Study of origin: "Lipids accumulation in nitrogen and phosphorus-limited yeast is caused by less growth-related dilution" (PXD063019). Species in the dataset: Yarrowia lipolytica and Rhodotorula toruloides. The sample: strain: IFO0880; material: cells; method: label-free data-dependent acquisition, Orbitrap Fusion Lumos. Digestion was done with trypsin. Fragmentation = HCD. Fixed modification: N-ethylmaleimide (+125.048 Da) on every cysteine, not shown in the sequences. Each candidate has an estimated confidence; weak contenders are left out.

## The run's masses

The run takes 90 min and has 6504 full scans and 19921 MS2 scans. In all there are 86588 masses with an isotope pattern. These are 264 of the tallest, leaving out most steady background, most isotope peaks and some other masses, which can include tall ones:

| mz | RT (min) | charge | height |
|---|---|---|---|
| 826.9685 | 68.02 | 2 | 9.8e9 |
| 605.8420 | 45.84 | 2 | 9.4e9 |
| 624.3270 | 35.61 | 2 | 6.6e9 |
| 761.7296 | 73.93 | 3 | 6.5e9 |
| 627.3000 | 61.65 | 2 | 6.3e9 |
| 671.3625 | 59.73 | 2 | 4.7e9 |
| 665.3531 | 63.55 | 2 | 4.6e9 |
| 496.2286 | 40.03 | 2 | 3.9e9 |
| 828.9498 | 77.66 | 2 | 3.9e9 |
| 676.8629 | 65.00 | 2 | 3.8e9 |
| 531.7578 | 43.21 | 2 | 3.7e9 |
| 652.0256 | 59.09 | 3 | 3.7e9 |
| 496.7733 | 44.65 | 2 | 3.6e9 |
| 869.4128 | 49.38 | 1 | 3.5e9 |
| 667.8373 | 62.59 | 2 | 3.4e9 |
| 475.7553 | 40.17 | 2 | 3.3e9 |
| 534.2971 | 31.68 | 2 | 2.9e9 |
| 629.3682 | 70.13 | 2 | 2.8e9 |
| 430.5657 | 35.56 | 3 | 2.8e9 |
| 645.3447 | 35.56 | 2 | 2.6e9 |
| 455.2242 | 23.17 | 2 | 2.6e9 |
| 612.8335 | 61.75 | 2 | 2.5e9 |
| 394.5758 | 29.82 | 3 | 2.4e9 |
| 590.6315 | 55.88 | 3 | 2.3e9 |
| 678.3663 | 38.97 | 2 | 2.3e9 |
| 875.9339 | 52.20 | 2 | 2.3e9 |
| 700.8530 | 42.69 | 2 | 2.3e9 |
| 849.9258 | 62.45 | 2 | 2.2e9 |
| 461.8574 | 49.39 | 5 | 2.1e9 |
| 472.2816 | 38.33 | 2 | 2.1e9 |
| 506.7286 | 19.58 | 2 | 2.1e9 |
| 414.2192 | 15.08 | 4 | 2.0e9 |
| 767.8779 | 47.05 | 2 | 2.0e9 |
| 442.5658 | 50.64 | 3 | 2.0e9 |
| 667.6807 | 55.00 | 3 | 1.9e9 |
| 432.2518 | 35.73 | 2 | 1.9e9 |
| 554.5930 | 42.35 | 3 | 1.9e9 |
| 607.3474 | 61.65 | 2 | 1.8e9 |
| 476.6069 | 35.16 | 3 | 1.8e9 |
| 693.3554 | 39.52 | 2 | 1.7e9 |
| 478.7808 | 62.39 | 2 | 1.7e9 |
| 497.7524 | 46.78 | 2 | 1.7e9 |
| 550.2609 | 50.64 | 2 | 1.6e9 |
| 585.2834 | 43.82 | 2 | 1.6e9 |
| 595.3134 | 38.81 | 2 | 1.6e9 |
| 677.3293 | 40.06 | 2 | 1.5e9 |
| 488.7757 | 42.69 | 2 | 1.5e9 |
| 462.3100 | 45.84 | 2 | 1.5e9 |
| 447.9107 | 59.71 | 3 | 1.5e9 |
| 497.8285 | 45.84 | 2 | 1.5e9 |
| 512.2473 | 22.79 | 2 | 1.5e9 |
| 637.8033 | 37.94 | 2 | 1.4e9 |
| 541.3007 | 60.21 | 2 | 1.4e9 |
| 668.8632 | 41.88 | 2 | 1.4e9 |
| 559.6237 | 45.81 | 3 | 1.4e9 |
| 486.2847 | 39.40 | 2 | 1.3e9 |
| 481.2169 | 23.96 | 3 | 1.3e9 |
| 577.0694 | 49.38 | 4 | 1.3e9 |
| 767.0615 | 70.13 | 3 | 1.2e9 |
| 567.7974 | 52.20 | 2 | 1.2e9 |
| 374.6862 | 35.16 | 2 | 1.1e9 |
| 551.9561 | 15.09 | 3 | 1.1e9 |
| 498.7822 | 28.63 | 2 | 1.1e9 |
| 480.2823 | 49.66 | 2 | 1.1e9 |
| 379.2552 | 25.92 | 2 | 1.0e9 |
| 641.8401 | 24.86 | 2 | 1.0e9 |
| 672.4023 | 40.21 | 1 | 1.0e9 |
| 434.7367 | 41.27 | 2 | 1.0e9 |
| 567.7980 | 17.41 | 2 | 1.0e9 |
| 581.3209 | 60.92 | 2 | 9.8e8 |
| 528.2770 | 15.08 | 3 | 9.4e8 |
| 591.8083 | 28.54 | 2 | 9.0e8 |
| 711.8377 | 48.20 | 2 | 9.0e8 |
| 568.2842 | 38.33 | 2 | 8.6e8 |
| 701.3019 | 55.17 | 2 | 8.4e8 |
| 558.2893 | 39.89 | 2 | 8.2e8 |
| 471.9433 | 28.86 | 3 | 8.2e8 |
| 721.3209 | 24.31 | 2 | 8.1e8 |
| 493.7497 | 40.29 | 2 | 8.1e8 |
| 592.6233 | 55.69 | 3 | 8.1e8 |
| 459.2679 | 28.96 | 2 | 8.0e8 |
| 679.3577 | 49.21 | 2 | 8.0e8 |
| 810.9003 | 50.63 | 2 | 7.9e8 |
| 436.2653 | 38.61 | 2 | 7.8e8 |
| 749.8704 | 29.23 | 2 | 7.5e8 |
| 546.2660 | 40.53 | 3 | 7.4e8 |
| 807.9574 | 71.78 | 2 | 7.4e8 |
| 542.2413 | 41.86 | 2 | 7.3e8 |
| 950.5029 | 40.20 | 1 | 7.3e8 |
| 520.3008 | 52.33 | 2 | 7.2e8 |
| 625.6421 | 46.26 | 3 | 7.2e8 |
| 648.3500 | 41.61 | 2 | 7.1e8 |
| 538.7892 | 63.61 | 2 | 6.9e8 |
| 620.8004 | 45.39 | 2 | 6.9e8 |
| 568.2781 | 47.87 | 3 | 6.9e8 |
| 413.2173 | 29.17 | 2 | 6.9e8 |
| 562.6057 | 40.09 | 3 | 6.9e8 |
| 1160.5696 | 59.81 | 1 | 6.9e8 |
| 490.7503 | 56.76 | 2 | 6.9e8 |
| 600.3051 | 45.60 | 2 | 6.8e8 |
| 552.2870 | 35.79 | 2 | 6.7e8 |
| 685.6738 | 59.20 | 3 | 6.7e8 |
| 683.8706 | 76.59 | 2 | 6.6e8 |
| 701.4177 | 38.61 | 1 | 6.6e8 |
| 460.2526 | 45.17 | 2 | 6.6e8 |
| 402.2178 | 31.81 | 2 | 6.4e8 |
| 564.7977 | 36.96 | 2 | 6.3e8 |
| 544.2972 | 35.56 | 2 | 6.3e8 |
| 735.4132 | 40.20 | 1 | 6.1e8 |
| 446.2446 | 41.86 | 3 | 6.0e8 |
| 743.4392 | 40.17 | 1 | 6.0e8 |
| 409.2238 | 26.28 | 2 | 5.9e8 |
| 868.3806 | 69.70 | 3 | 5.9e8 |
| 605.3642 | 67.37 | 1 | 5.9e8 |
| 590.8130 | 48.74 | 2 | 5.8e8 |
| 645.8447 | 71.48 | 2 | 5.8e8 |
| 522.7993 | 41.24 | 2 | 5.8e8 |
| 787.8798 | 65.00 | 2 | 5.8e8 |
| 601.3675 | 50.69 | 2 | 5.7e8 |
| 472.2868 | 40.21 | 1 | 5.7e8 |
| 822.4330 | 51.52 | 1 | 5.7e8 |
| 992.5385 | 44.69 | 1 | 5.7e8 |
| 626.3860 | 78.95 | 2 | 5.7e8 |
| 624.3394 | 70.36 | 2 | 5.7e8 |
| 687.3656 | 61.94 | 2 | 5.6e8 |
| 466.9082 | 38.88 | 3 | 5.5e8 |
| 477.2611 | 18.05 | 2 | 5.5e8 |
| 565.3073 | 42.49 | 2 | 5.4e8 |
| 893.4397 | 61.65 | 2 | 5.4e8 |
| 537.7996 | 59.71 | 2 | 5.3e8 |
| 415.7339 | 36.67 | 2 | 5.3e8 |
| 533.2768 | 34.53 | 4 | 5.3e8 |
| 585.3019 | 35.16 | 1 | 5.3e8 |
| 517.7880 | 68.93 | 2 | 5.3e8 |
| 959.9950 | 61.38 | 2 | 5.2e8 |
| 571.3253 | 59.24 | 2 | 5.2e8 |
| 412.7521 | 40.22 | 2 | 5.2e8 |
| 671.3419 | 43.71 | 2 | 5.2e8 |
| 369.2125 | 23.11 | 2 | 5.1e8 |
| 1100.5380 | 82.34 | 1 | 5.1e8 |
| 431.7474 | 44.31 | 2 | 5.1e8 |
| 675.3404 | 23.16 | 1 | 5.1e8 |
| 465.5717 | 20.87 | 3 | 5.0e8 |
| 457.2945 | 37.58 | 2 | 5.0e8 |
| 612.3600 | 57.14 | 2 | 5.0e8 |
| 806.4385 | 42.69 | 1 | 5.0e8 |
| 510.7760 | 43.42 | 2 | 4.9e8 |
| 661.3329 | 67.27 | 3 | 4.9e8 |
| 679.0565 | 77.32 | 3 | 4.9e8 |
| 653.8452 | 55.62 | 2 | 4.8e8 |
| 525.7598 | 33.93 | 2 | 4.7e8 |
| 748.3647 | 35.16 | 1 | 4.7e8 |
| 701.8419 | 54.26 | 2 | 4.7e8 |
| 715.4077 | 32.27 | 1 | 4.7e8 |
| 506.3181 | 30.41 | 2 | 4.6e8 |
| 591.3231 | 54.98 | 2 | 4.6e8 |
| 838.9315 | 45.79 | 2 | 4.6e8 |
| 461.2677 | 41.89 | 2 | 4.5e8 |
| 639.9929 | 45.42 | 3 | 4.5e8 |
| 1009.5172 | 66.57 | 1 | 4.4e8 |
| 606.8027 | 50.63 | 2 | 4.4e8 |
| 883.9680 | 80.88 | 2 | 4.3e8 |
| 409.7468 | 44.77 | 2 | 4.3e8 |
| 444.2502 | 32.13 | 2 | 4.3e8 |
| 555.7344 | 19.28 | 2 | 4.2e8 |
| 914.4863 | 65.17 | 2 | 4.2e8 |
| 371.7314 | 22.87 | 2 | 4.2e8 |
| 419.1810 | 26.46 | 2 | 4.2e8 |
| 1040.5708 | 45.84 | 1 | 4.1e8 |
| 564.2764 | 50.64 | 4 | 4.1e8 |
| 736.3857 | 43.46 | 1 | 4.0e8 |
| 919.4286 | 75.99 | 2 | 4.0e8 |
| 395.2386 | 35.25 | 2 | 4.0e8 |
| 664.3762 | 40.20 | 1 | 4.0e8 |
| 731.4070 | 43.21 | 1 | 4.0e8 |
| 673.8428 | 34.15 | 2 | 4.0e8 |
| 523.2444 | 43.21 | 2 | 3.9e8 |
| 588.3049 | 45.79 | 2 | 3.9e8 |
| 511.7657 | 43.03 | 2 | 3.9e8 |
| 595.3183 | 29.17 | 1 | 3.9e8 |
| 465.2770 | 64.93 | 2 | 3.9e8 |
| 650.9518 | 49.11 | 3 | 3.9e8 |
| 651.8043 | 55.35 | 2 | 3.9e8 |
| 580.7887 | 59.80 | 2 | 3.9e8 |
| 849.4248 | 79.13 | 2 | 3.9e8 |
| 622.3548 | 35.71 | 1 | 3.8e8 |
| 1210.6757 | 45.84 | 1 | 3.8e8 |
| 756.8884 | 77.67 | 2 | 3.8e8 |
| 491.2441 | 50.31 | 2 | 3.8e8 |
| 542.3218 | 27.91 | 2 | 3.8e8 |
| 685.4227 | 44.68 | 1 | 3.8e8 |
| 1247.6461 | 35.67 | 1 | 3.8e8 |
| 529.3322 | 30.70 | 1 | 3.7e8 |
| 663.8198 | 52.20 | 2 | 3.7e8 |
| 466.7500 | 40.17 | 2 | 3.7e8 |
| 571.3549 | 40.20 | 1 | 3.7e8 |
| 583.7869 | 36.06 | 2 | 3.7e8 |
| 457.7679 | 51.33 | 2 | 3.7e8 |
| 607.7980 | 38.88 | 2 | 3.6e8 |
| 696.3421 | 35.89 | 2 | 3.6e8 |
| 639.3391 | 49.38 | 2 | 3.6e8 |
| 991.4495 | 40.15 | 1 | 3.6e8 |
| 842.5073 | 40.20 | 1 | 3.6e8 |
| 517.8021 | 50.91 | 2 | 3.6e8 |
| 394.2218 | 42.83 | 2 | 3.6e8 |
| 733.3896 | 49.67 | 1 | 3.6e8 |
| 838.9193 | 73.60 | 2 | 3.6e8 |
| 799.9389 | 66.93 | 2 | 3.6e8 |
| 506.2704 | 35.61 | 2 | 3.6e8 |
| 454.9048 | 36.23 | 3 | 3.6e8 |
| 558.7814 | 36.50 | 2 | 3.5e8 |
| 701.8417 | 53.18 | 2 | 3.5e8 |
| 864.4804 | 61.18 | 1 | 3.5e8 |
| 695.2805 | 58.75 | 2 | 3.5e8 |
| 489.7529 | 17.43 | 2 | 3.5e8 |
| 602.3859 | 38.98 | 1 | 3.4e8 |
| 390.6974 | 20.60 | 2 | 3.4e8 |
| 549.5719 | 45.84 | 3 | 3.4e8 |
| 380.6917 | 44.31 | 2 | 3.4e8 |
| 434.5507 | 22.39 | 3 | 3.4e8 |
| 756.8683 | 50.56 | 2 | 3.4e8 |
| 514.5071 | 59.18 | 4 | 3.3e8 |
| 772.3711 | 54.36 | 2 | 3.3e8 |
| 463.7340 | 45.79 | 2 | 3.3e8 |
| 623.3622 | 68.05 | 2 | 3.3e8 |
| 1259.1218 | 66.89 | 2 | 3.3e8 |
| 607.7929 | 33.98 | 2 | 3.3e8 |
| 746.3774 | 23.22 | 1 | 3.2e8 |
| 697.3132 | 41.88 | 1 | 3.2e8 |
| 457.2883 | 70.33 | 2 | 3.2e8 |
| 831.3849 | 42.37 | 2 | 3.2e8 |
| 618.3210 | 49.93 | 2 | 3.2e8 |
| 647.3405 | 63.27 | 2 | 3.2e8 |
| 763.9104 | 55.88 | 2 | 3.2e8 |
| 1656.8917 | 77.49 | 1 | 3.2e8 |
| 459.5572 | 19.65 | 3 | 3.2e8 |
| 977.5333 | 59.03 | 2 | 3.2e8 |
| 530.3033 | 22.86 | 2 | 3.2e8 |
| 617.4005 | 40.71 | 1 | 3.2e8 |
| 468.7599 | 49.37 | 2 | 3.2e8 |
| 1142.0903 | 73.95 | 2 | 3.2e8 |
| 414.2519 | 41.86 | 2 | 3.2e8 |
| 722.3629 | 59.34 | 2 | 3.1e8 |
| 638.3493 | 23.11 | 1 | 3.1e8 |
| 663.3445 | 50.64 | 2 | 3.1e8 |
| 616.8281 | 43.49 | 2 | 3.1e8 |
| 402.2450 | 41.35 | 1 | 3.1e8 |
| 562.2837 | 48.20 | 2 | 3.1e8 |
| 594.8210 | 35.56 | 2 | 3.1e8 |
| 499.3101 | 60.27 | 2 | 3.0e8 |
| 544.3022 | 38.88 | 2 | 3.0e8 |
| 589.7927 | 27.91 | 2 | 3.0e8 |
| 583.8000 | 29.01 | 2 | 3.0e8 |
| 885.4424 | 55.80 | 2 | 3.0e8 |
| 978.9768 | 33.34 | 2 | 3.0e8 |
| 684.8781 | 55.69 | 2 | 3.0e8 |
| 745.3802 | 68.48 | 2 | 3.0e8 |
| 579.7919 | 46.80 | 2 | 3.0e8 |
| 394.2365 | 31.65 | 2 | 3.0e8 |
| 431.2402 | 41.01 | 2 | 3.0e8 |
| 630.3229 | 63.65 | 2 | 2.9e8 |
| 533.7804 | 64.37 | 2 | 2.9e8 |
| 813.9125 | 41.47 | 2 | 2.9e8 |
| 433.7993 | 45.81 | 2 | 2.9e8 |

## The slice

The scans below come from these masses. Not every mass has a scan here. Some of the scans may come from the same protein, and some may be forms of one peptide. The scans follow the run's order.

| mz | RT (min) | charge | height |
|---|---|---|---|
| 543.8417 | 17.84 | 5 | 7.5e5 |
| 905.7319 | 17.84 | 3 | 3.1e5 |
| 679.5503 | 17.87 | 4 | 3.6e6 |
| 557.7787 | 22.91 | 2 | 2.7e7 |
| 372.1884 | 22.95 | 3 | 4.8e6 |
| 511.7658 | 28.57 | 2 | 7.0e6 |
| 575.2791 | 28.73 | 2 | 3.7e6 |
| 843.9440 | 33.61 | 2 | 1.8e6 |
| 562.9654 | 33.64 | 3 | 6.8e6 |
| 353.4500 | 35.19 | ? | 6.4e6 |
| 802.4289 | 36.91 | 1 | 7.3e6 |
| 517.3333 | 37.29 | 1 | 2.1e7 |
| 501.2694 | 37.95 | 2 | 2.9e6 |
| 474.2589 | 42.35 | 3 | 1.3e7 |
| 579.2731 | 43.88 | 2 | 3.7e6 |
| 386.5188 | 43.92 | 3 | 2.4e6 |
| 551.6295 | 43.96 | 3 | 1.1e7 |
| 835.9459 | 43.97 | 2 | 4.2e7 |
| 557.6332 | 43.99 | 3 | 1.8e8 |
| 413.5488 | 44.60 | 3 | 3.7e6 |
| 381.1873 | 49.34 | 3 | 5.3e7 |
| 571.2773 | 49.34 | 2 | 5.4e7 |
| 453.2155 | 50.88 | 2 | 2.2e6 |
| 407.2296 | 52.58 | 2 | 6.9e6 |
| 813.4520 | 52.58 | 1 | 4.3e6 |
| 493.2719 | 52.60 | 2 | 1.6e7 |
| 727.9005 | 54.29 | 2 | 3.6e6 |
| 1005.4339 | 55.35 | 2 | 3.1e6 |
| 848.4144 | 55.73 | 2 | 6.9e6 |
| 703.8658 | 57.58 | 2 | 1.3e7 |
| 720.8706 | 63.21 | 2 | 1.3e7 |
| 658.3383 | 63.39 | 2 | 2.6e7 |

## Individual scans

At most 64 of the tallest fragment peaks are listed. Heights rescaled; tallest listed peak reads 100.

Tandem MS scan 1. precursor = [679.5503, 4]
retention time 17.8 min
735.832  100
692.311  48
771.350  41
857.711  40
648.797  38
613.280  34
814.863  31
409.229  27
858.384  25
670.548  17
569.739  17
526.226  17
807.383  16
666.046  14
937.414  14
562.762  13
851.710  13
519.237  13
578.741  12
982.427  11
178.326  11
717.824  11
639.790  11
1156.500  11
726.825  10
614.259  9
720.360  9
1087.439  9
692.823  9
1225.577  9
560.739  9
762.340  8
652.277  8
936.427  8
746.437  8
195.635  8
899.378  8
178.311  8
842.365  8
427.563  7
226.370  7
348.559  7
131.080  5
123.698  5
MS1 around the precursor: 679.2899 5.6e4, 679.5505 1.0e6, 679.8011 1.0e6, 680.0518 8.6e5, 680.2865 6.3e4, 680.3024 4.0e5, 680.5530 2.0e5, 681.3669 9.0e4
Sequence: GSDSSAHSIGTSSASSATSTESSSHPHR
Conf.: 99%
Fragment assignments:
409.229	y3
519.237	y9^2
562.762	y10^2
578.741	b13-H2O^2
613.280	y11^2
614.259	b14-H2O^2
639.790	y12-H2O^2
648.797	y12^2
692.311	y13^2
720.360	y6
726.825	y14-H2O^2
735.832	y14^2
762.340	y15-H2O^2
771.350	y15^2
807.383	y7
814.863	y16^2
842.365	b9
857.711	y26^3
858.384	y17^2
899.378	b10
936.427	y8
937.414	y19^2
982.427	b11-H2O
1156.500	b13-H2O

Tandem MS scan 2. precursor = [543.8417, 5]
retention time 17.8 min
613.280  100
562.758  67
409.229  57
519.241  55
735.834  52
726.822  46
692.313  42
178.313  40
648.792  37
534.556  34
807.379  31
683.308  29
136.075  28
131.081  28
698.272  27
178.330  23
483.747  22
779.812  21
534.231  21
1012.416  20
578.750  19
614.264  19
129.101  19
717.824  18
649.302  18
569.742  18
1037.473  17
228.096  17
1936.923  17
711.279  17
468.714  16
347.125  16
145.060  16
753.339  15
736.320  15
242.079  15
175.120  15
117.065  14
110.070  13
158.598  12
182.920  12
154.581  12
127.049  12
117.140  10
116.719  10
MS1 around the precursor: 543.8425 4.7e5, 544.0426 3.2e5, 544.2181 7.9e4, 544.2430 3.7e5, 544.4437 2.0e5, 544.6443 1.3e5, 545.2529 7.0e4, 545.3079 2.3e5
Same neutral mass as scan 1, in a different charge state and at about the same time. Recurring here: scan 1's y3, y7, y9^2, y10^2, y11^2, y12^2, y13^2 and y14^2.
Sequence: GSDSSAHSIGTSSASSATSTESSSHPHR
Conf.: 90%
Fragment assignments:
110.070	imm H
117.065	a2
127.049	b2-H2O
145.060	b2
175.120	y1
242.079	b3-H2O
347.125	b4
409.229	y3
468.714	y8^2
519.241	y9^2
562.758	y10^2
578.750	b13-H2O^2
613.280	y11^2
614.264	b14-H2O^2
648.792	y12^2
683.308	y13-H2O^2
692.313	y13^2
711.279	b8-H2O
726.822	y14-H2O^2
735.834	y14^2
807.379	y7
1037.473	y9

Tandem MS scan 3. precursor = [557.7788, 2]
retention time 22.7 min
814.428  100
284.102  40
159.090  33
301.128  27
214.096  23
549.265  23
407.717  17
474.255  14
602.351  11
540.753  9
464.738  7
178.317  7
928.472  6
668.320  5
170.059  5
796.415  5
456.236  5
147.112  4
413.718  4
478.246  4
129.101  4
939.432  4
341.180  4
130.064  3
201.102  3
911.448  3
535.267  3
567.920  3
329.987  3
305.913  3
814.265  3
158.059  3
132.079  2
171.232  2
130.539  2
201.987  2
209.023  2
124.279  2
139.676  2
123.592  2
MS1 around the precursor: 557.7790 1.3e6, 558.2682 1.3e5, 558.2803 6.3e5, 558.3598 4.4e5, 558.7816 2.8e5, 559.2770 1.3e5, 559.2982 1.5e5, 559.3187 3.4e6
Sequence: WNPDKPTEK
Conf.: 98%
Fragment assignments:
129.101	y1-H2O
147.112	y1
159.090	imm W
284.102	b2-NH3
301.128	b2
341.180	internal-PDK
407.717	y7^2
464.738	y8^2
474.255	y4
549.265	prec-NH3^2
602.351	y5
668.320	internal-PDKPTE
796.415	y7-H2O
814.428	y7
911.448	y8-NH3
928.472	y8

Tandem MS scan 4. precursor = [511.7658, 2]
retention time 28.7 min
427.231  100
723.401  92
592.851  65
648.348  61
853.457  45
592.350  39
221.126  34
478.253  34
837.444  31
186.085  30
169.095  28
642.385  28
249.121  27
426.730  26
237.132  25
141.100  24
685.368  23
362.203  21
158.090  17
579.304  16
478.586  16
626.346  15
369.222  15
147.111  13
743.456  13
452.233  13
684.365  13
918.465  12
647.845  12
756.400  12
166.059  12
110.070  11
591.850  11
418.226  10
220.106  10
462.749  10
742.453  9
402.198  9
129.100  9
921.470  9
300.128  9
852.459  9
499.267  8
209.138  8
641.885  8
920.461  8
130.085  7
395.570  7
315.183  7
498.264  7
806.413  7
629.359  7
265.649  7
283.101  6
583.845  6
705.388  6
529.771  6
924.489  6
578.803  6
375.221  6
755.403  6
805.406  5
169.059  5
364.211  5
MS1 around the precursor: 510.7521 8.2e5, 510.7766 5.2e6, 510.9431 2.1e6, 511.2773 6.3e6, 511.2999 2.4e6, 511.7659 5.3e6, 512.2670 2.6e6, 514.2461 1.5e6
Sequence: NANPPDLGPK
Conf.: 75%
Fragment assignments:
129.100	y1-H2O
130.085	y1-NH3
147.111	y1
158.090	a2
169.059	b2-NH3
186.085	b2
283.101	b3-NH3
300.128	b3
362.203	y7^2
626.346	y6
705.388	y7-H2O
723.401	y7
837.444	y8

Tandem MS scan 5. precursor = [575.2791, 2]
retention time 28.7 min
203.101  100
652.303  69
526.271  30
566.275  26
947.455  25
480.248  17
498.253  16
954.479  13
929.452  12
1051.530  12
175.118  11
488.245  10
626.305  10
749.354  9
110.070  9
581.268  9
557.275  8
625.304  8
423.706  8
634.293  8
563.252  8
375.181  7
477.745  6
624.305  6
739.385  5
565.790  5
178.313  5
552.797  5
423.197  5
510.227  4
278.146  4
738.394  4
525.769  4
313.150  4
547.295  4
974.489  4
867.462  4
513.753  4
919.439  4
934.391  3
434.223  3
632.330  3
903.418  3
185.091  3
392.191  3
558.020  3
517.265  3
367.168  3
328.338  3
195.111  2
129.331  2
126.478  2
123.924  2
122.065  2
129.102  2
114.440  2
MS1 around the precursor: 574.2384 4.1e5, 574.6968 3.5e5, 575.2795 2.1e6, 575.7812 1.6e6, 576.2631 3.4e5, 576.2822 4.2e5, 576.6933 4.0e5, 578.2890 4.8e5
Sequence: GDIHSAAPPTPS
Conf.: 99%
Fragment assignments:
110.070	imm H
185.091	y2-H2O
195.111	internal-PP
203.101	y2
367.168	internal-HSAA
375.181	b8^2
423.197	b4
423.706	b9^2
498.253	y5
510.227	b5
513.753	b11-H2O^2
563.252	b6-H2O
566.275	prec-H2O^2
581.268	b6
624.305	a7
634.293	b7-H2O
652.303	b7
749.354	b8
947.455	b10

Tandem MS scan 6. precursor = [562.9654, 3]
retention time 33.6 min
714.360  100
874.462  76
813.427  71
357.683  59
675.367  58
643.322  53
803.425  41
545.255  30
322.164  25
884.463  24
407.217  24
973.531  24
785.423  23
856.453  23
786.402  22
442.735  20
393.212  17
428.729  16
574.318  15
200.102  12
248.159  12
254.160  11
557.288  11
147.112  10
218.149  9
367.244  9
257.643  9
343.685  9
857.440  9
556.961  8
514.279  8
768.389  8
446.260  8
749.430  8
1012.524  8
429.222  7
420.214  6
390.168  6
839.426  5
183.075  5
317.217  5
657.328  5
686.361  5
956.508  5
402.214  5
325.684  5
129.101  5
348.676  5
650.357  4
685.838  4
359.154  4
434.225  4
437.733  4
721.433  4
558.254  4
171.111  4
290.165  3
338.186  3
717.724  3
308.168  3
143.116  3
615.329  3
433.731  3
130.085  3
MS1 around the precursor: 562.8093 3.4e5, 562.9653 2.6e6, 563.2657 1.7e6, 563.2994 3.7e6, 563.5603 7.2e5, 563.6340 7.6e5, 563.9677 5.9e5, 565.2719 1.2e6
Sequence: RPLM(+15.99)EAVAQTQEVAK
Conf.: 99%
Fragment assignments:
129.101	y1-H2O
130.085	y1-NH3
143.116	internal-AV-CO
147.112	y1
171.111	internal-AV
200.102	internal-AQ
218.149	y2
254.160	b2
257.643	b4^2
317.217	y3
322.164	b5^2
338.186	y6^2
348.676	b6-H2O^2
357.683	b6^2
359.154	internal-TQE
367.244	b3
390.168	internal-LM(+15.99)E
393.212	y7-H2O^2
402.214	y7^2
407.217	b7^2
428.729	y8-H2O^2
429.222	y8-NH3^2
433.731	b8-H2O^2
434.225	b8-NH3^2
437.733	y8^2
442.735	b8^2
446.260	y4
514.279	b4
556.961	prec-H2O^3
557.288	b10^2
558.254	internal-PLM(+15.99)EA
574.318	y5
615.329	a5
643.322	b5
650.357	b6-CH4SO
657.328	internal-PLM(+15.99)EAV
675.367	y6
685.838	b12^2
686.361	a6
714.360	b6
749.430	b7-CH4SO
786.402	y7-NH3
803.425	y7
813.427	b7
856.453	y8-H2O
857.440	y8-NH3
874.462	y8
884.463	b8
956.508	y9-NH3
973.531	y9
1012.524	b9

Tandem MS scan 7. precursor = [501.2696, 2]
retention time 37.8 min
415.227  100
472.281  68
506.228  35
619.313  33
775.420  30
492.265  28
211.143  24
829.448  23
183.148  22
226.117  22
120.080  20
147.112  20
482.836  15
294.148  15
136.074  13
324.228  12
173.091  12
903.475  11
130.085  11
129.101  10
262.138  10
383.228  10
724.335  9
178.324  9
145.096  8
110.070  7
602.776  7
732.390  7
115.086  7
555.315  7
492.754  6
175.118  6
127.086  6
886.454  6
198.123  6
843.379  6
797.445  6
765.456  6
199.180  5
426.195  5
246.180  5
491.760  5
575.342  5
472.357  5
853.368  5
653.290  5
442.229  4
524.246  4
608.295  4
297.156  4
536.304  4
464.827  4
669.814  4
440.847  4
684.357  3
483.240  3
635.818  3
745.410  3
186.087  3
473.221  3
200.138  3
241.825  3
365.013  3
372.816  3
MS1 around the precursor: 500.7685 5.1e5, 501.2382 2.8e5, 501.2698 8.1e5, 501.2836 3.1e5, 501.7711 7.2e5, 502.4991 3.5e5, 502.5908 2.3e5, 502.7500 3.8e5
Sequence: ATPIIPDM(+15.99)K
Conf.: 99%
Fragment assignments:
129.101	y1-H2O
130.085	y1-NH3
145.096	a2
147.112	y1
173.091	b2
183.148	internal-PI-CO
211.143	internal-PI
294.148	y2
324.228	internal-PII
383.228	b4
415.227	y7^2
442.229	y4-CH4SO
492.265	prec-H2O^2
492.754	prec-NH3^2
506.228	y4
536.304	internal-PIIPD
555.315	y5-CH4SO
619.313	y5
732.390	y6
829.448	y7

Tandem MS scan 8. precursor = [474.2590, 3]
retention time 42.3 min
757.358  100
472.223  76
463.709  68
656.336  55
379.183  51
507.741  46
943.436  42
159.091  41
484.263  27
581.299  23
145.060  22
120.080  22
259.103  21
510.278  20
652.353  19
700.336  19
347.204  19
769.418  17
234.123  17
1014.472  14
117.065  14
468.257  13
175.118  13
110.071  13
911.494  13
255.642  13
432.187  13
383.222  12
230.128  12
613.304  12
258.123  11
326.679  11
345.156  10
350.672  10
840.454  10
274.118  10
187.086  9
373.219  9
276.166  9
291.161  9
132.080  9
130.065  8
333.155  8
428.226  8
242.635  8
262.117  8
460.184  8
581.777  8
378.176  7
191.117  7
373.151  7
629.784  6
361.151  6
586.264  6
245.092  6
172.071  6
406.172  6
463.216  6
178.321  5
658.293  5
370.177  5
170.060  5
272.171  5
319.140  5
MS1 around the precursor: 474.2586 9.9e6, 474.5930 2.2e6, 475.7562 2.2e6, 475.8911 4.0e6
Sequence: RDGVLDIAAHTPR
Conf.: 99%
Fragment assignments:
110.071	imm H
175.118	y1
255.642	y4^2
272.171	y2
291.161	y5^2
326.679	y6^2
373.219	y3
383.222	y7^2
428.226	b4
468.257	prec-H2O^3
510.278	y4
652.353	y6
656.336	b6
769.418	b7
840.454	b8
911.494	b9

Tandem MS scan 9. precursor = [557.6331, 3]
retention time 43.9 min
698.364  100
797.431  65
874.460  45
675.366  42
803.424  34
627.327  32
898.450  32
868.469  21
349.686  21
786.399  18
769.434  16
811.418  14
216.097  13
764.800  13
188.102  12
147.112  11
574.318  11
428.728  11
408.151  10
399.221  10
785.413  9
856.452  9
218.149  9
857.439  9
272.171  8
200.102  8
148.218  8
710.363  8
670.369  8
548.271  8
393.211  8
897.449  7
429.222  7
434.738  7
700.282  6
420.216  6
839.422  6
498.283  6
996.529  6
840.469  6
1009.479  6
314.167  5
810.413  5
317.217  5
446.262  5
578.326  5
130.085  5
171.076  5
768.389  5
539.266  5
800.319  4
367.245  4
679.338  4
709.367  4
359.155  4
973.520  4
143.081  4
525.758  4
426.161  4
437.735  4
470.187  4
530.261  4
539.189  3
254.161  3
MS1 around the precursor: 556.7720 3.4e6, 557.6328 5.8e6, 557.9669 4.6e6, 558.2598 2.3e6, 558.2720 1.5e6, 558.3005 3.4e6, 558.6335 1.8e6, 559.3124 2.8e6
Against scan 6, the neutral mass is about 16.00 Da lighter. Recurring here: scan 6's y3, y4, y5, y6, y7, y8, y8^2 and y9. Shifted by that mass, divided by the ion's charge: that scan's b4 to 498.283, b5 to 627.327, b5^2 to 314.167, b6 to 698.364, b6^2 to 349.686.
Sequence: RPLMEAVAQTQEVAK
Conf.: 99%
Fragment assignments:
130.085	y1-NH3
147.112	y1
200.102	internal-AQ
218.149	y2
254.161	b2
314.167	b5^2
317.217	y3
349.686	b6^2
359.155	internal-TQE
367.245	b3
393.211	y7-H2O^2
399.221	b7^2
428.728	y8-H2O^2
429.222	y8-NH3^2
434.738	b8^2
437.735	y8^2
446.262	y4
498.283	b4
574.318	y5
627.327	b5
670.369	a6
675.366	y6
698.364	b6
709.367	y13^2
769.434	a7
785.413	y7-H2O
786.399	y7-NH3
797.431	b7
803.424	y7
840.469	a8
856.452	y8-H2O
857.439	y8-NH3
868.469	b8
874.460	y8
973.520	y9
996.529	b9

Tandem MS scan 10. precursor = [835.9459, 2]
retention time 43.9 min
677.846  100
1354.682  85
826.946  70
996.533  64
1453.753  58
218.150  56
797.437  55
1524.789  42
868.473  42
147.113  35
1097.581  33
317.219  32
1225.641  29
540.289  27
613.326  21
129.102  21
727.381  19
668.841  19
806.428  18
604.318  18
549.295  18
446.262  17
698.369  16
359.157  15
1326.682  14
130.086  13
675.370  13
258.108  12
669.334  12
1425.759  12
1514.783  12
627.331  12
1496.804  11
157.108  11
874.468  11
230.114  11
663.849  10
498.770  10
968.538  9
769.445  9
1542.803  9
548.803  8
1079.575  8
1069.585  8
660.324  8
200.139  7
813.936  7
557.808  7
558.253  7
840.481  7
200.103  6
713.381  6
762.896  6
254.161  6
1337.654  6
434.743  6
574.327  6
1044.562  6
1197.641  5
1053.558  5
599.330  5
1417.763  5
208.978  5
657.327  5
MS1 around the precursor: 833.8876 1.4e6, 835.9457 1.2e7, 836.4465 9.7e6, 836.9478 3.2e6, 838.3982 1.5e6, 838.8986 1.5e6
Same neutral mass as scan 9, in a different charge state and at about the same time. The peaks in common include that scan's b9, y1, y2, y3, y4, y5, y6 and y8.
Sequence: RPLMEAVAQTQEVAK
Conf.: 99%
Fragment assignments:
129.102	y1-H2O
130.086	y1-NH3
147.113	y1
200.103	internal-AQ
200.139	y2-H2O
218.150	y2
230.114	internal-QT
254.161	b2
258.108	internal-QE
317.219	y3
359.157	internal-TQE
434.743	b8^2
446.262	y4
498.770	b9^2
540.289	b10-H2O^2
549.295	b10^2
574.327	y5
604.318	b11-H2O^2
613.326	b11^2
627.331	b5
668.841	b12-H2O^2
669.334	b12-NH3^2
675.370	y6
677.846	b12^2
698.369	b6
727.381	b13^2
762.896	b14^2
769.445	a7
797.437	b7
826.946	prec-H2O^2
840.481	a8
868.473	b8
874.468	y8
968.538	a9
996.533	b9
1069.585	a10
1079.575	b10-H2O
1097.581	b10
1197.641	a11
1225.641	b11
1326.682	a12
1337.654	b12-NH3
1354.682	b12
1425.759	a13
1453.753	b13
1496.804	a14
1514.783	y14
1524.789	b14

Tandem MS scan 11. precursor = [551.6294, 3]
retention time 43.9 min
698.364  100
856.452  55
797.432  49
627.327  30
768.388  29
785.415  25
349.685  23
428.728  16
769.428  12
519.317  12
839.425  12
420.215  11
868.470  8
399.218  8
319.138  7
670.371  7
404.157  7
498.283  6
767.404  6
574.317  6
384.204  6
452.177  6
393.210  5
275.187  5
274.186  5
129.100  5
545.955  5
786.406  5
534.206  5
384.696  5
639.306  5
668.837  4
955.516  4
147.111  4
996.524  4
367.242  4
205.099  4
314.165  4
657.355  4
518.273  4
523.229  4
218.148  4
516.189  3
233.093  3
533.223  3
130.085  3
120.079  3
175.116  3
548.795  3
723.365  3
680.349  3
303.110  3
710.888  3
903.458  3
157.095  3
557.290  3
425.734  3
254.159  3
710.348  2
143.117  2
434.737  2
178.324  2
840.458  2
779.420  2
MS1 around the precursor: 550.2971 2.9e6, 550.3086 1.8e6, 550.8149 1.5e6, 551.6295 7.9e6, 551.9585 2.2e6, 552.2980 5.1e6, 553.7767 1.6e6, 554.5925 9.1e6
Against scan 10, this peptide measures about 18.01 Da lighter. Recurring here: that scan's b6, b7, b8, b8^2, b9, y1, y2 and y5. Shifted by that mass, divided by the ion's charge: scan 10's b12^2 to 668.837, y6 to 657.355, y8 to 856.452.
Sequence: RPLMEAVAQT(-18.01)QEVAK
Conf.: 90%
Fragment assignments:
129.100	y1-H2O
130.085	y1-NH3
147.111	y1
218.148	y2
254.159	b2
314.165	b5^2
349.685	b6^2
367.242	b3
384.204	y7-H2O^2
384.696	y7-NH3^2
393.210	y7^2
399.218	b7^2
420.215	y8-NH3^2
425.734	b8-H2O^2
428.728	y8^2
434.737	b8^2
498.283	b4
545.955	prec-NH3^3
557.290	y5-NH3
574.317	y5
627.327	b5
657.355	y6
668.837	b12^2
670.371	a6
680.349	b6-H2O
698.364	b6
767.404	y7-H2O
768.388	y7-NH3
779.420	b7-H2O
785.415	y7
797.432	b7
839.425	y8-NH3
856.452	y8
868.470	b8
955.516	y9
996.524	b9

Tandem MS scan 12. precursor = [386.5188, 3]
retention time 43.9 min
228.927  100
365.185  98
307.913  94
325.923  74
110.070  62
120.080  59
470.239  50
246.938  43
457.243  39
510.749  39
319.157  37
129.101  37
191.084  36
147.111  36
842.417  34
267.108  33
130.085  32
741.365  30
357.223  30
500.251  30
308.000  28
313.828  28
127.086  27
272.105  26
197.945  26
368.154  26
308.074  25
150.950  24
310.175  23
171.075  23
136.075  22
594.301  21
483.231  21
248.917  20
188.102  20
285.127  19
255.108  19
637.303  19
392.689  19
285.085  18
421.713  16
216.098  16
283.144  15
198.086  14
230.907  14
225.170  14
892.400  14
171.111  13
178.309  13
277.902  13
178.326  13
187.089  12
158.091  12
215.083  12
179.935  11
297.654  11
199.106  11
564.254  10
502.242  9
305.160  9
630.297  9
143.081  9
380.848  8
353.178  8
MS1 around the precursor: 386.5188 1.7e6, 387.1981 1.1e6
Sequence: M(+15.99)APTFHFYK
Conf.: 99%
Fragment assignments:
110.070	imm H
120.080	imm F
129.101	y1-H2O
130.085	y1-NH3
136.075	imm Y
147.111	y1
191.084	a2
297.654	y4^2
310.175	y2
313.828	y7^3
353.178	b4-CH4SO
365.185	prec-CH4SO^3
421.713	y6^2
457.243	y3
470.239	y7^2
483.231	internal-PTFH
500.251	b5-CH4SO
594.301	y4
630.297	internal-PTFHF
637.303	b6-CH4SO
741.365	y5
842.417	y6

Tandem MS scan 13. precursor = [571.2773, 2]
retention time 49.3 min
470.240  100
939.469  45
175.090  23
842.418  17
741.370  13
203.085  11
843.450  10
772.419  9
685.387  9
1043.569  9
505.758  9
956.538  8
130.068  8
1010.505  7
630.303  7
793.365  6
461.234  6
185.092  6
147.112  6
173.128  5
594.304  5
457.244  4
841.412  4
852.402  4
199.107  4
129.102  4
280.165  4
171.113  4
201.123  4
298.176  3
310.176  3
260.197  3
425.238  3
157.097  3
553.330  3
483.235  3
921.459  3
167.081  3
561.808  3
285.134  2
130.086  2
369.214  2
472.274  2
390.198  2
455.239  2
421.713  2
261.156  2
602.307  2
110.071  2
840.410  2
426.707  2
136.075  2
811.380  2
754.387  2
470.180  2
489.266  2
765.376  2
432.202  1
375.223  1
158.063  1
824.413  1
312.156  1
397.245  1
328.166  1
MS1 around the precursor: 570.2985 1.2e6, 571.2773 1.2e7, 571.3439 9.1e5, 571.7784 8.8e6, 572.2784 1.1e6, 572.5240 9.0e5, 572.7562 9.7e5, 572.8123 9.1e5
Relative to scan 12, this peptide measures about 15.99 Da lighter. The peaks in common include that scan's y1, y2, y3, y4, y5, y6, y6^2 and y7^2.
Sequence: MAPTFHFYK
Conf.: 99%
Fragment assignments:
110.071	imm H
129.102	y1-H2O
130.086	y1-NH3
136.075	imm Y
147.112	y1
171.113	internal-PT-CO
175.090	a2
199.107	internal-PT
203.085	b2
285.134	internal-FH
310.176	y2
421.713	y6^2
432.202	internal-FHF
457.244	y3
461.234	y7-H2O^2
470.240	y7^2
483.235	internal-PTFH
505.758	y8^2
594.304	y4
630.303	internal-PTFHF
741.370	y5
793.365	internal-PTFHFY
824.413	y6-H2O
842.418	y6
921.459	y7-H2O
939.469	y7
1010.505	y8

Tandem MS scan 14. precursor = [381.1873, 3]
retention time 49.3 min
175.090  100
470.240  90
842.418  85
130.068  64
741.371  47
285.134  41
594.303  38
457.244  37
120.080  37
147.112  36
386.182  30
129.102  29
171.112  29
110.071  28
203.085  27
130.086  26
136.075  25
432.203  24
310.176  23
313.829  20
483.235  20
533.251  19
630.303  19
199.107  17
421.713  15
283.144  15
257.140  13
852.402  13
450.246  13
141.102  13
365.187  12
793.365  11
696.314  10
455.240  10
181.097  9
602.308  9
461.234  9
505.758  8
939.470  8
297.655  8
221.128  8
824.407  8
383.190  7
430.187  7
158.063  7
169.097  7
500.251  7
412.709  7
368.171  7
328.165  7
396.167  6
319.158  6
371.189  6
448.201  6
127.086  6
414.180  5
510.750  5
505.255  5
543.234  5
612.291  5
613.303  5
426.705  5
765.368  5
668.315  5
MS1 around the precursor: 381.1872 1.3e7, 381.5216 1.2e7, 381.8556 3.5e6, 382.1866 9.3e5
Same neutral mass as scan 13, at another charge and at about the same time. Recurring here: scan 13's y3, y4, y5, y6, y6^2, y7, y7^2 and y8^2.
Sequence: MAPTFHFYK
Conf.: 99%
Fragment assignments:
110.071	imm H
120.080	imm F
129.102	y1-H2O
130.086	y1-NH3
136.075	imm Y
141.102	internal-AP-CO
147.112	y1
169.097	internal-AP
171.112	internal-PT-CO
175.090	a2
181.097	internal-PT-H2O
199.107	internal-PT
203.085	b2
257.140	internal-FH-CO
285.134	internal-FH
297.655	y4^2
310.176	y2
313.829	y7^3
368.171	internal-TFH-H2O
371.189	y5^2
386.182	internal-TFH
412.709	y6-H2O^2
421.713	y6^2
432.203	internal-FHF
448.201	internal-HFY
457.244	y3
461.234	y7-H2O^2
470.240	y7^2
483.235	internal-PTFH
505.758	y8^2
533.251	internal-TFHF
594.303	y4
630.303	internal-PTFHF
741.371	y5
793.365	internal-PTFHFY
824.407	y6-H2O
842.418	y6
939.470	y7

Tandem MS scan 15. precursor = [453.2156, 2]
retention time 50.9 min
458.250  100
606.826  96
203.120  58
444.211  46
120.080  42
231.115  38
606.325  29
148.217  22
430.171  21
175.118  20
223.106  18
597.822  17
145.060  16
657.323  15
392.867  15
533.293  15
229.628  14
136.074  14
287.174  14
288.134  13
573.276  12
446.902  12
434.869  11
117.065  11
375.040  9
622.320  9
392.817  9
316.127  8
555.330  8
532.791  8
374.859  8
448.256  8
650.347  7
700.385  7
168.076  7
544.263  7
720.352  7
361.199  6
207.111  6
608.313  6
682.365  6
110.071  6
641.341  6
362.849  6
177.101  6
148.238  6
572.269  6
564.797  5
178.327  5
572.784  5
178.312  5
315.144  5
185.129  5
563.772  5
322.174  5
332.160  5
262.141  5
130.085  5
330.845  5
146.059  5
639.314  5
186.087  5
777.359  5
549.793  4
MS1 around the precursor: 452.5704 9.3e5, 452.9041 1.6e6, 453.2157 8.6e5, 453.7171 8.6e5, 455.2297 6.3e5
Sequence: QGFDPWR
Conf.: 98%
Fragment assignments:
120.080	imm F
168.076	b2-H2O
175.118	y1
186.087	b2
315.144	b3-H2O
316.127	b3-NH3
361.199	y2
430.171	b4-H2O
444.211	prec-H2O^2
458.250	y3
573.276	y4
720.352	y5
777.359	y6

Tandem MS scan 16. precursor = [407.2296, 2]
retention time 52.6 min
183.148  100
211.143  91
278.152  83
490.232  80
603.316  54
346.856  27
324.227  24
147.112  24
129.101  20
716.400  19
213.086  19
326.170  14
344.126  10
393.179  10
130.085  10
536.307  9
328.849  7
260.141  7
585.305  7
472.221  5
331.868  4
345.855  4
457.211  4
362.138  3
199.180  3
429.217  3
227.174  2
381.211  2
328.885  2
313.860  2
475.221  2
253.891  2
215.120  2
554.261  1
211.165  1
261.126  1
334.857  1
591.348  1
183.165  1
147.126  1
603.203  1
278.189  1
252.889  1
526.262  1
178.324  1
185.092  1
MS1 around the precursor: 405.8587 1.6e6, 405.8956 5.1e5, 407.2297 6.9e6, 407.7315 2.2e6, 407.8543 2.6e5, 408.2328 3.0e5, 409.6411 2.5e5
Sequence: PIIPDMK
Conf.: 99%
Fragment assignments:
129.101	y1-H2O
130.085	y1-NH3
147.112	y1
183.148	a2
185.092	internal-PD-CO
199.180	internal-II-CO
211.143	b2
213.086	internal-PD
227.174	internal-II
260.141	y2-H2O
261.126	y2-NH3
278.152	y2
324.227	b3
326.170	internal-IPD
344.126	internal-PDM
393.179	y3
457.211	internal-IPDM
472.221	y4-H2O
490.232	y4
536.307	b5
585.305	y5-H2O
603.316	y5
716.400	y6

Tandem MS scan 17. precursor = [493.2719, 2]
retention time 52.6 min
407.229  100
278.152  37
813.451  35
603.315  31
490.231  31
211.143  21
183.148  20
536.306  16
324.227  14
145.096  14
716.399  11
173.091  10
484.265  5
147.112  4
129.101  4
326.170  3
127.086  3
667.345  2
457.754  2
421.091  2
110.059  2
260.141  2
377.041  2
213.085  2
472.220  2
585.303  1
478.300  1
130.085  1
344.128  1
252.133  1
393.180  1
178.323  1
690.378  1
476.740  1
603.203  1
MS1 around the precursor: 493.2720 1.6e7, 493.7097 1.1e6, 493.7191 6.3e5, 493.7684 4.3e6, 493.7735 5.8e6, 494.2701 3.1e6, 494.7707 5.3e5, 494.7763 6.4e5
Against scan 7, the neutral mass is about 16.00 Da lighter. The peaks in common include scan 7's b2 and y1. Moved by the same mass: that scan's y2 to 278.152, y4 to 490.231, y5 to 603.315, y6 to 716.399, y7 to 813.451.
Sequence: ATPIIPDMK
Conf.: 99%
Fragment assignments:
129.101	y1-H2O
130.085	y1-NH3
145.096	a2
147.112	y1
173.091	b2
183.148	internal-PI-CO
211.143	internal-PI
213.085	internal-PD
252.133	b3-H2O
260.141	y2-H2O
278.152	y2
324.227	internal-PII
326.170	internal-IPD
344.128	internal-PDM
393.180	y3
407.229	y7^2
457.754	y8^2
472.220	y4-H2O
478.300	b5-H2O
484.265	prec-H2O^2
490.231	y4
536.306	internal-PIIPD
585.303	y5-H2O
603.315	y5
667.345	internal-PIIPDM
690.378	b7-H2O
716.399	y6
813.451	y7

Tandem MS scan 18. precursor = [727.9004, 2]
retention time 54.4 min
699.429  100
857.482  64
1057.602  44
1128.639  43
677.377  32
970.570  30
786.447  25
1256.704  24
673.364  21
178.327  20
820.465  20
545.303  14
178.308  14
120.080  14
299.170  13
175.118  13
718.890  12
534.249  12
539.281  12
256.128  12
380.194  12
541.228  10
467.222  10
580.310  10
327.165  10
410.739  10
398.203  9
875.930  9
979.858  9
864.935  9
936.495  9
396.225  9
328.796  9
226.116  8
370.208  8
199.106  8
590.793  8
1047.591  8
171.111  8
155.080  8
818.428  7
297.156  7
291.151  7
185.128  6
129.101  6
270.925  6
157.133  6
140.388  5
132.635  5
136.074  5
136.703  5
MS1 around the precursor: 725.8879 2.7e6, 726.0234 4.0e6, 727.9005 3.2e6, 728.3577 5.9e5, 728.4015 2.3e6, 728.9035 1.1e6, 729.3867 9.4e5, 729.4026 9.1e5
Sequence: TPGAASIAIQGAEIR
Conf.: 99%
Fragment assignments:
155.080	internal-PG
157.133	internal-IA-CO
171.111	a2
175.118	y1
185.128	internal-IA
199.106	b2
226.116	internal-PGA
256.128	b3
297.156	internal-PGAA
299.170	a4
327.165	b4
370.208	a5
380.194	b5-H2O
398.203	b5
467.222	b6-H2O
545.303	y5
580.310	b7-H2O
673.364	y6
677.377	y14^2
718.890	prec-H2O^2
786.447	y7
857.482	y8
970.570	y9
1057.602	y10
1128.639	y11
1256.704	y13

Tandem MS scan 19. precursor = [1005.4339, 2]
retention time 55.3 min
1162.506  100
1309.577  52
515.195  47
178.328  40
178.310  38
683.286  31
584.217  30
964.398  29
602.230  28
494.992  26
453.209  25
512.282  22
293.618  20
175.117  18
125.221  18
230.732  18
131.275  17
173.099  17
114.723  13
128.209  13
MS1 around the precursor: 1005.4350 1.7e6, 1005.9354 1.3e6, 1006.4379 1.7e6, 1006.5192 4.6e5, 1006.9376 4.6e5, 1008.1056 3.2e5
Sequence: CTNASVFPTHSTADYDR
Conf.: 90%
Fragment assignments:
175.117	y1
453.209	y3
515.195	b4
584.217	b5-H2O
602.230	b5
683.286	b6-H2O
964.398	y8
1162.506	y10
1309.577	y11

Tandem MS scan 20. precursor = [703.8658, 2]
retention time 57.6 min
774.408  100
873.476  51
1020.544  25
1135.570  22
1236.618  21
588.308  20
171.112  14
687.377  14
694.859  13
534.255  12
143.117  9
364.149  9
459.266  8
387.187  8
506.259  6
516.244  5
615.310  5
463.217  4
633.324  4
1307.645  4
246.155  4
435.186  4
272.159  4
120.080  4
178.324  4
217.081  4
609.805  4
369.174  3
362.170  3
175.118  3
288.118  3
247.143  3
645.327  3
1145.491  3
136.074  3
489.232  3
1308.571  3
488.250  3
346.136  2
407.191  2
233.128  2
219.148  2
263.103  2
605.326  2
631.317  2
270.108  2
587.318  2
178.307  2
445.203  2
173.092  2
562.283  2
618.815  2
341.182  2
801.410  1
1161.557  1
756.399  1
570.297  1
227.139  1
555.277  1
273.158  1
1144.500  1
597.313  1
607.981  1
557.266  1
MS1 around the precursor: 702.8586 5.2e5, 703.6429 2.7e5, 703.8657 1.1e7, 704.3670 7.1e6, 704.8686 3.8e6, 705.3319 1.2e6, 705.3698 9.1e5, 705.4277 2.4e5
Sequence: VATDFVSVENVAR
Conf.: 99%
Fragment assignments:
120.080	imm F
143.117	a2
171.112	b2
173.092	internal-AT
175.118	y1
217.081	internal-TD
219.148	internal-FV-CO
246.155	y2
247.143	internal-FV
263.103	internal-DF
270.108	internal-ATD-H2O
272.159	b3
288.118	internal-ATD
346.136	internal-TDF-H2O
362.170	internal-DFV
364.149	internal-TDF
369.174	b4-H2O
387.187	b4
435.186	internal-ATDF
459.266	y4
463.217	internal-TDFV
506.259	a5
516.244	b5-H2O
534.255	b5
570.297	y5-H2O
588.308	y5
605.326	a6
609.805	y11-H2O^2
615.310	b6-H2O
618.815	y11^2
633.324	b6
645.327	y12-H2O^2
687.377	y6
694.859	prec-H2O^2
756.399	y7-H2O
774.408	y7
801.410	b8-H2O
873.476	y8
1020.544	y9
1135.570	y10
1236.618	y11
1307.645	y12

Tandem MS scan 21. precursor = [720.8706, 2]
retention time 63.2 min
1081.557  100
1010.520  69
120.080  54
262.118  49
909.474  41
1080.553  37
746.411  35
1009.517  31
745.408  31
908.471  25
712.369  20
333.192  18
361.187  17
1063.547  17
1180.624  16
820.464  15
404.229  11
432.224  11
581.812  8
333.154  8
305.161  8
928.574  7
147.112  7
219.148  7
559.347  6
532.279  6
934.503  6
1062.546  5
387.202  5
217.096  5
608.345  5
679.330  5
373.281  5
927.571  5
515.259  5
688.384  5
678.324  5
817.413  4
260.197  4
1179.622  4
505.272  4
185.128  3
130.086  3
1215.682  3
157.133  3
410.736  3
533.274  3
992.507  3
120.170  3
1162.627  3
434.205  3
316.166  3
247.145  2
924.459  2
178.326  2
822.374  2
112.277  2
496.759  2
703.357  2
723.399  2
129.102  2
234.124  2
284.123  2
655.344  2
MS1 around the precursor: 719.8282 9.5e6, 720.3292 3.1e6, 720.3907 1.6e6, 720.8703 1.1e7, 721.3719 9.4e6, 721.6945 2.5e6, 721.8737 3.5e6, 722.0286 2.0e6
Sequence: GGFVATYGEGELLK
Conf.: 99%
Fragment assignments:
120.080	imm F
129.102	y1-H2O
130.086	y1-NH3
147.112	y1
219.148	internal-FV-CO
234.124	a3
247.145	internal-FV
260.197	y2
262.118	b3
333.192	a4
361.187	b4
373.281	y3
404.229	a5
432.224	b5
515.259	b6-H2O
533.274	b6
559.347	y5
655.344	y12-NH3^2
678.324	b7-H2O
688.384	y6
745.408	y7
908.471	y8
1009.517	y9
1062.546	y10-H2O
1080.553	y10
1179.622	y11
Probably co-isolated: LAMDVTSDDPALNPPHTLGAK (3+), giving b2 185.128, b3 316.166, y8 820.464, y9 934.503, y12 1215.682

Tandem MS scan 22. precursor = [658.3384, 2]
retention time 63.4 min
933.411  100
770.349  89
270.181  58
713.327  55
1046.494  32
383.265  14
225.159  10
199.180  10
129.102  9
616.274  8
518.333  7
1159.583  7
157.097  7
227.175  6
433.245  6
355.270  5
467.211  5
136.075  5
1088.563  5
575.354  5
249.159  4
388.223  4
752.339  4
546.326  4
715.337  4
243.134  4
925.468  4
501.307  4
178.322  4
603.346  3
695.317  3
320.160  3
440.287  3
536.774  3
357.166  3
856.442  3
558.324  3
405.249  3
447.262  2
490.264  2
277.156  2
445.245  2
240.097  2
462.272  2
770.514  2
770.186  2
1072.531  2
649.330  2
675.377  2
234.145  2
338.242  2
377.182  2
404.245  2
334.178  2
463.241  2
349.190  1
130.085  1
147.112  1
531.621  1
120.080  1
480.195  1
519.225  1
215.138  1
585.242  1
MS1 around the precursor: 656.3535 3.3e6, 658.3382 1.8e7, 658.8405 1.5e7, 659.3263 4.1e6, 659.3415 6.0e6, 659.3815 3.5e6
Sequence: GVLLYGPPGCSK
Conf.: 99%
Fragment assignments:
129.102	a2
130.085	y1-NH3
136.075	imm Y
147.112	y1
157.097	b2
199.180	internal-LL-CO
227.175	internal-LL
234.145	y2
249.159	internal-LY-CO
270.181	b3
277.156	internal-LY
334.178	internal-LYG
355.270	a4
357.166	y6^2
383.265	b4
447.262	internal-LLYG
467.211	y8^2
518.333	a5
519.225	y4
546.326	b5
575.354	a6
603.346	b6
616.274	y5
649.330	prec-H2O^2
695.317	y6-H2O
713.327	y6
752.339	y7-H2O
770.349	y7
933.411	y8
1046.494	y9
1159.583	y10

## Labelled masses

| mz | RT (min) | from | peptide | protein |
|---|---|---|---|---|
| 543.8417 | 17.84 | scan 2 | GSDSSAHSIGTSSASSATSTESSSHPHR | Uncharacterized protein (A0A0K3CQ80) |
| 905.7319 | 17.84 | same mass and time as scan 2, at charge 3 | GSDSSAHSIGTSSASSATSTESSSHPHR | Uncharacterized protein (A0A0K3CQ80) |
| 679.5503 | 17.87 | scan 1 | GSDSSAHSIGTSSASSATSTESSSHPHR | Uncharacterized protein (A0A0K3CQ80) |
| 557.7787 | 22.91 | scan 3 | WNPDKPTEK | Succinate dehydrogenase [ubiquinone] iron-sulfur subunit, mitochondrial (A0A061B326) |
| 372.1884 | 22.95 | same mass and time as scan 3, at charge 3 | WNPDKPTEK | Succinate dehydrogenase [ubiquinone] iron-sulfur subunit, mitochondrial (A0A061B326) |
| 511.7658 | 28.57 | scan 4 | NANPPDLGPK (uncertain) | BY PROTMAP: gi|647400664|emb|CDR46331.1| RHTO0S12e03180g1_1 [Rhodosporidium toruloides] (A0A0K3CPV3), if the peptide is right |
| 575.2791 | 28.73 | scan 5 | GDIHSAAPPTPS | DNA helicase (A0A061BJ34) |
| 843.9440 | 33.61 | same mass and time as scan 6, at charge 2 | RPLM(+15.99)EAVAQTQEVAK | ATP-dependent 6-phosphofructokinase (A0A2T0AIH5) |
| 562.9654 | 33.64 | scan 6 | RPLM(+15.99)EAVAQTQEVAK | ATP-dependent 6-phosphofructokinase (A0A2T0AIH5) |
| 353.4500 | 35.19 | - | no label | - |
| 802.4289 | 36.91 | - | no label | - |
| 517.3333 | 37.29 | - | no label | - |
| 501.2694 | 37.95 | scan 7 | ATPIIPDM(+15.99)K | DNA helicase (A0A061BJ34) |
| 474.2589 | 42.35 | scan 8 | RDGVLDIAAHTPR | BY PROTMAP: gi|647400664|emb|CDR46331.1| RHTO0S12e03180g1_1 [Rhodosporidium toruloides] (A0A0K3CPV3) |
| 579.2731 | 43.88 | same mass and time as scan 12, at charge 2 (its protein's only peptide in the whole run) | M(+15.99)APTFHFYK | Adenosylmethionine-8-amino-7-oxononanoate aminotransferase (A0A511KPF7) (rests on one peptide) |
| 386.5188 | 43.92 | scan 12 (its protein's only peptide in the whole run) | M(+15.99)APTFHFYK | Adenosylmethionine-8-amino-7-oxononanoate aminotransferase (A0A511KPF7) (rests on one peptide) |
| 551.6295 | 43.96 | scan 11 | RPLMEAVAQT(-18.01)QEVAK | ATP-dependent 6-phosphofructokinase (A0A2T0AIH5) |
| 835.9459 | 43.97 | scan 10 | RPLMEAVAQTQEVAK | ATP-dependent 6-phosphofructokinase (A0A2T0AIH5) |
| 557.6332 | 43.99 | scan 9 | RPLMEAVAQTQEVAK | ATP-dependent 6-phosphofructokinase (A0A2T0AIH5) |
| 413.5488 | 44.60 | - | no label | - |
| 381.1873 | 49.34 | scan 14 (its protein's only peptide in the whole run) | MAPTFHFYK | Adenosylmethionine-8-amino-7-oxononanoate aminotransferase (A0A511KPF7) (rests on one peptide) |
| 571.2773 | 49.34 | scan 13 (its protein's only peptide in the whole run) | MAPTFHFYK | Adenosylmethionine-8-amino-7-oxononanoate aminotransferase (A0A511KPF7) (rests on one peptide) |
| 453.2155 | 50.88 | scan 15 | QGFDPWR | DNA helicase (A0A061BJ34) |
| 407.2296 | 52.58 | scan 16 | PIIPDMK | DNA helicase (A0A061BJ34) |
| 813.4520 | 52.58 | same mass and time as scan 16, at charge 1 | PIIPDMK | DNA helicase (A0A061BJ34) |
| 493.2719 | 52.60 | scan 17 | ATPIIPDMK | DNA helicase (A0A061BJ34) |
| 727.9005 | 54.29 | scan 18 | TPGAASIAIQGAEIR | ATP-dependent 6-phosphofructokinase (A0A2T0AIH5) |
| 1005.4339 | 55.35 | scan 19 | CTNASVFPTHSTADYDR | Uncharacterized protein (A0A0K3CQ80) |
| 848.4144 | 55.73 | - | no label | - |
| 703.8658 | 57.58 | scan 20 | VATDFVSVENVAR | BY PROTMAP: gi|647400664|emb|CDR46331.1| RHTO0S12e03180g1_1 [Rhodosporidium toruloides] (A0A0K3CPV3) |
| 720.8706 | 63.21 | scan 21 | GGFVATYGEGELLK | ATP-dependent 6-phosphofructokinase (A0A2T0AIH5) |
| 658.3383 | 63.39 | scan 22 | GVLLYGPPGCSK | P-loop containing nucleoside triphosphate hydrolase protein (A0A0K3CC16) |

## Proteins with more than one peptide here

- Scans 1, 2 and 19: 2 peptides of Uncharacterized protein (FGENESH: predicted gene_10.29, A0A0K3CQ80). These scans cover residues 203-219 and 409-436 of its 495 residues.
- Scans 5, 7, 15, 16 and 17: 4 peptides of DNA helicase (RHTO0S_26e01090g, A0A061BJ34). These scans cover residues 124-135, 240-246 and 439-447 of its 1074 residues.
- Scans 6, 9, 10, 11, 18 and 21: 3 peptides of ATP-dependent 6-phosphofructokinase (AAT19DRAFT_8867, A0A2T0AIH5). These scans cover residues 133-146, 441-455 and 796-810 of its 871 residues.
- Scans 8 and 20: 2 peptides of BY PROTMAP: gi|647400664|emb|CDR46331.1| RHTO0S12e03180g1_1 [Rhodosporidium toruloides] (FGENESH: predicted gene_14.133, A0A0K3CPV3). These scans cover residues 808-820 and 950-962 of its 1032 residues. Scan 4 may belong here too.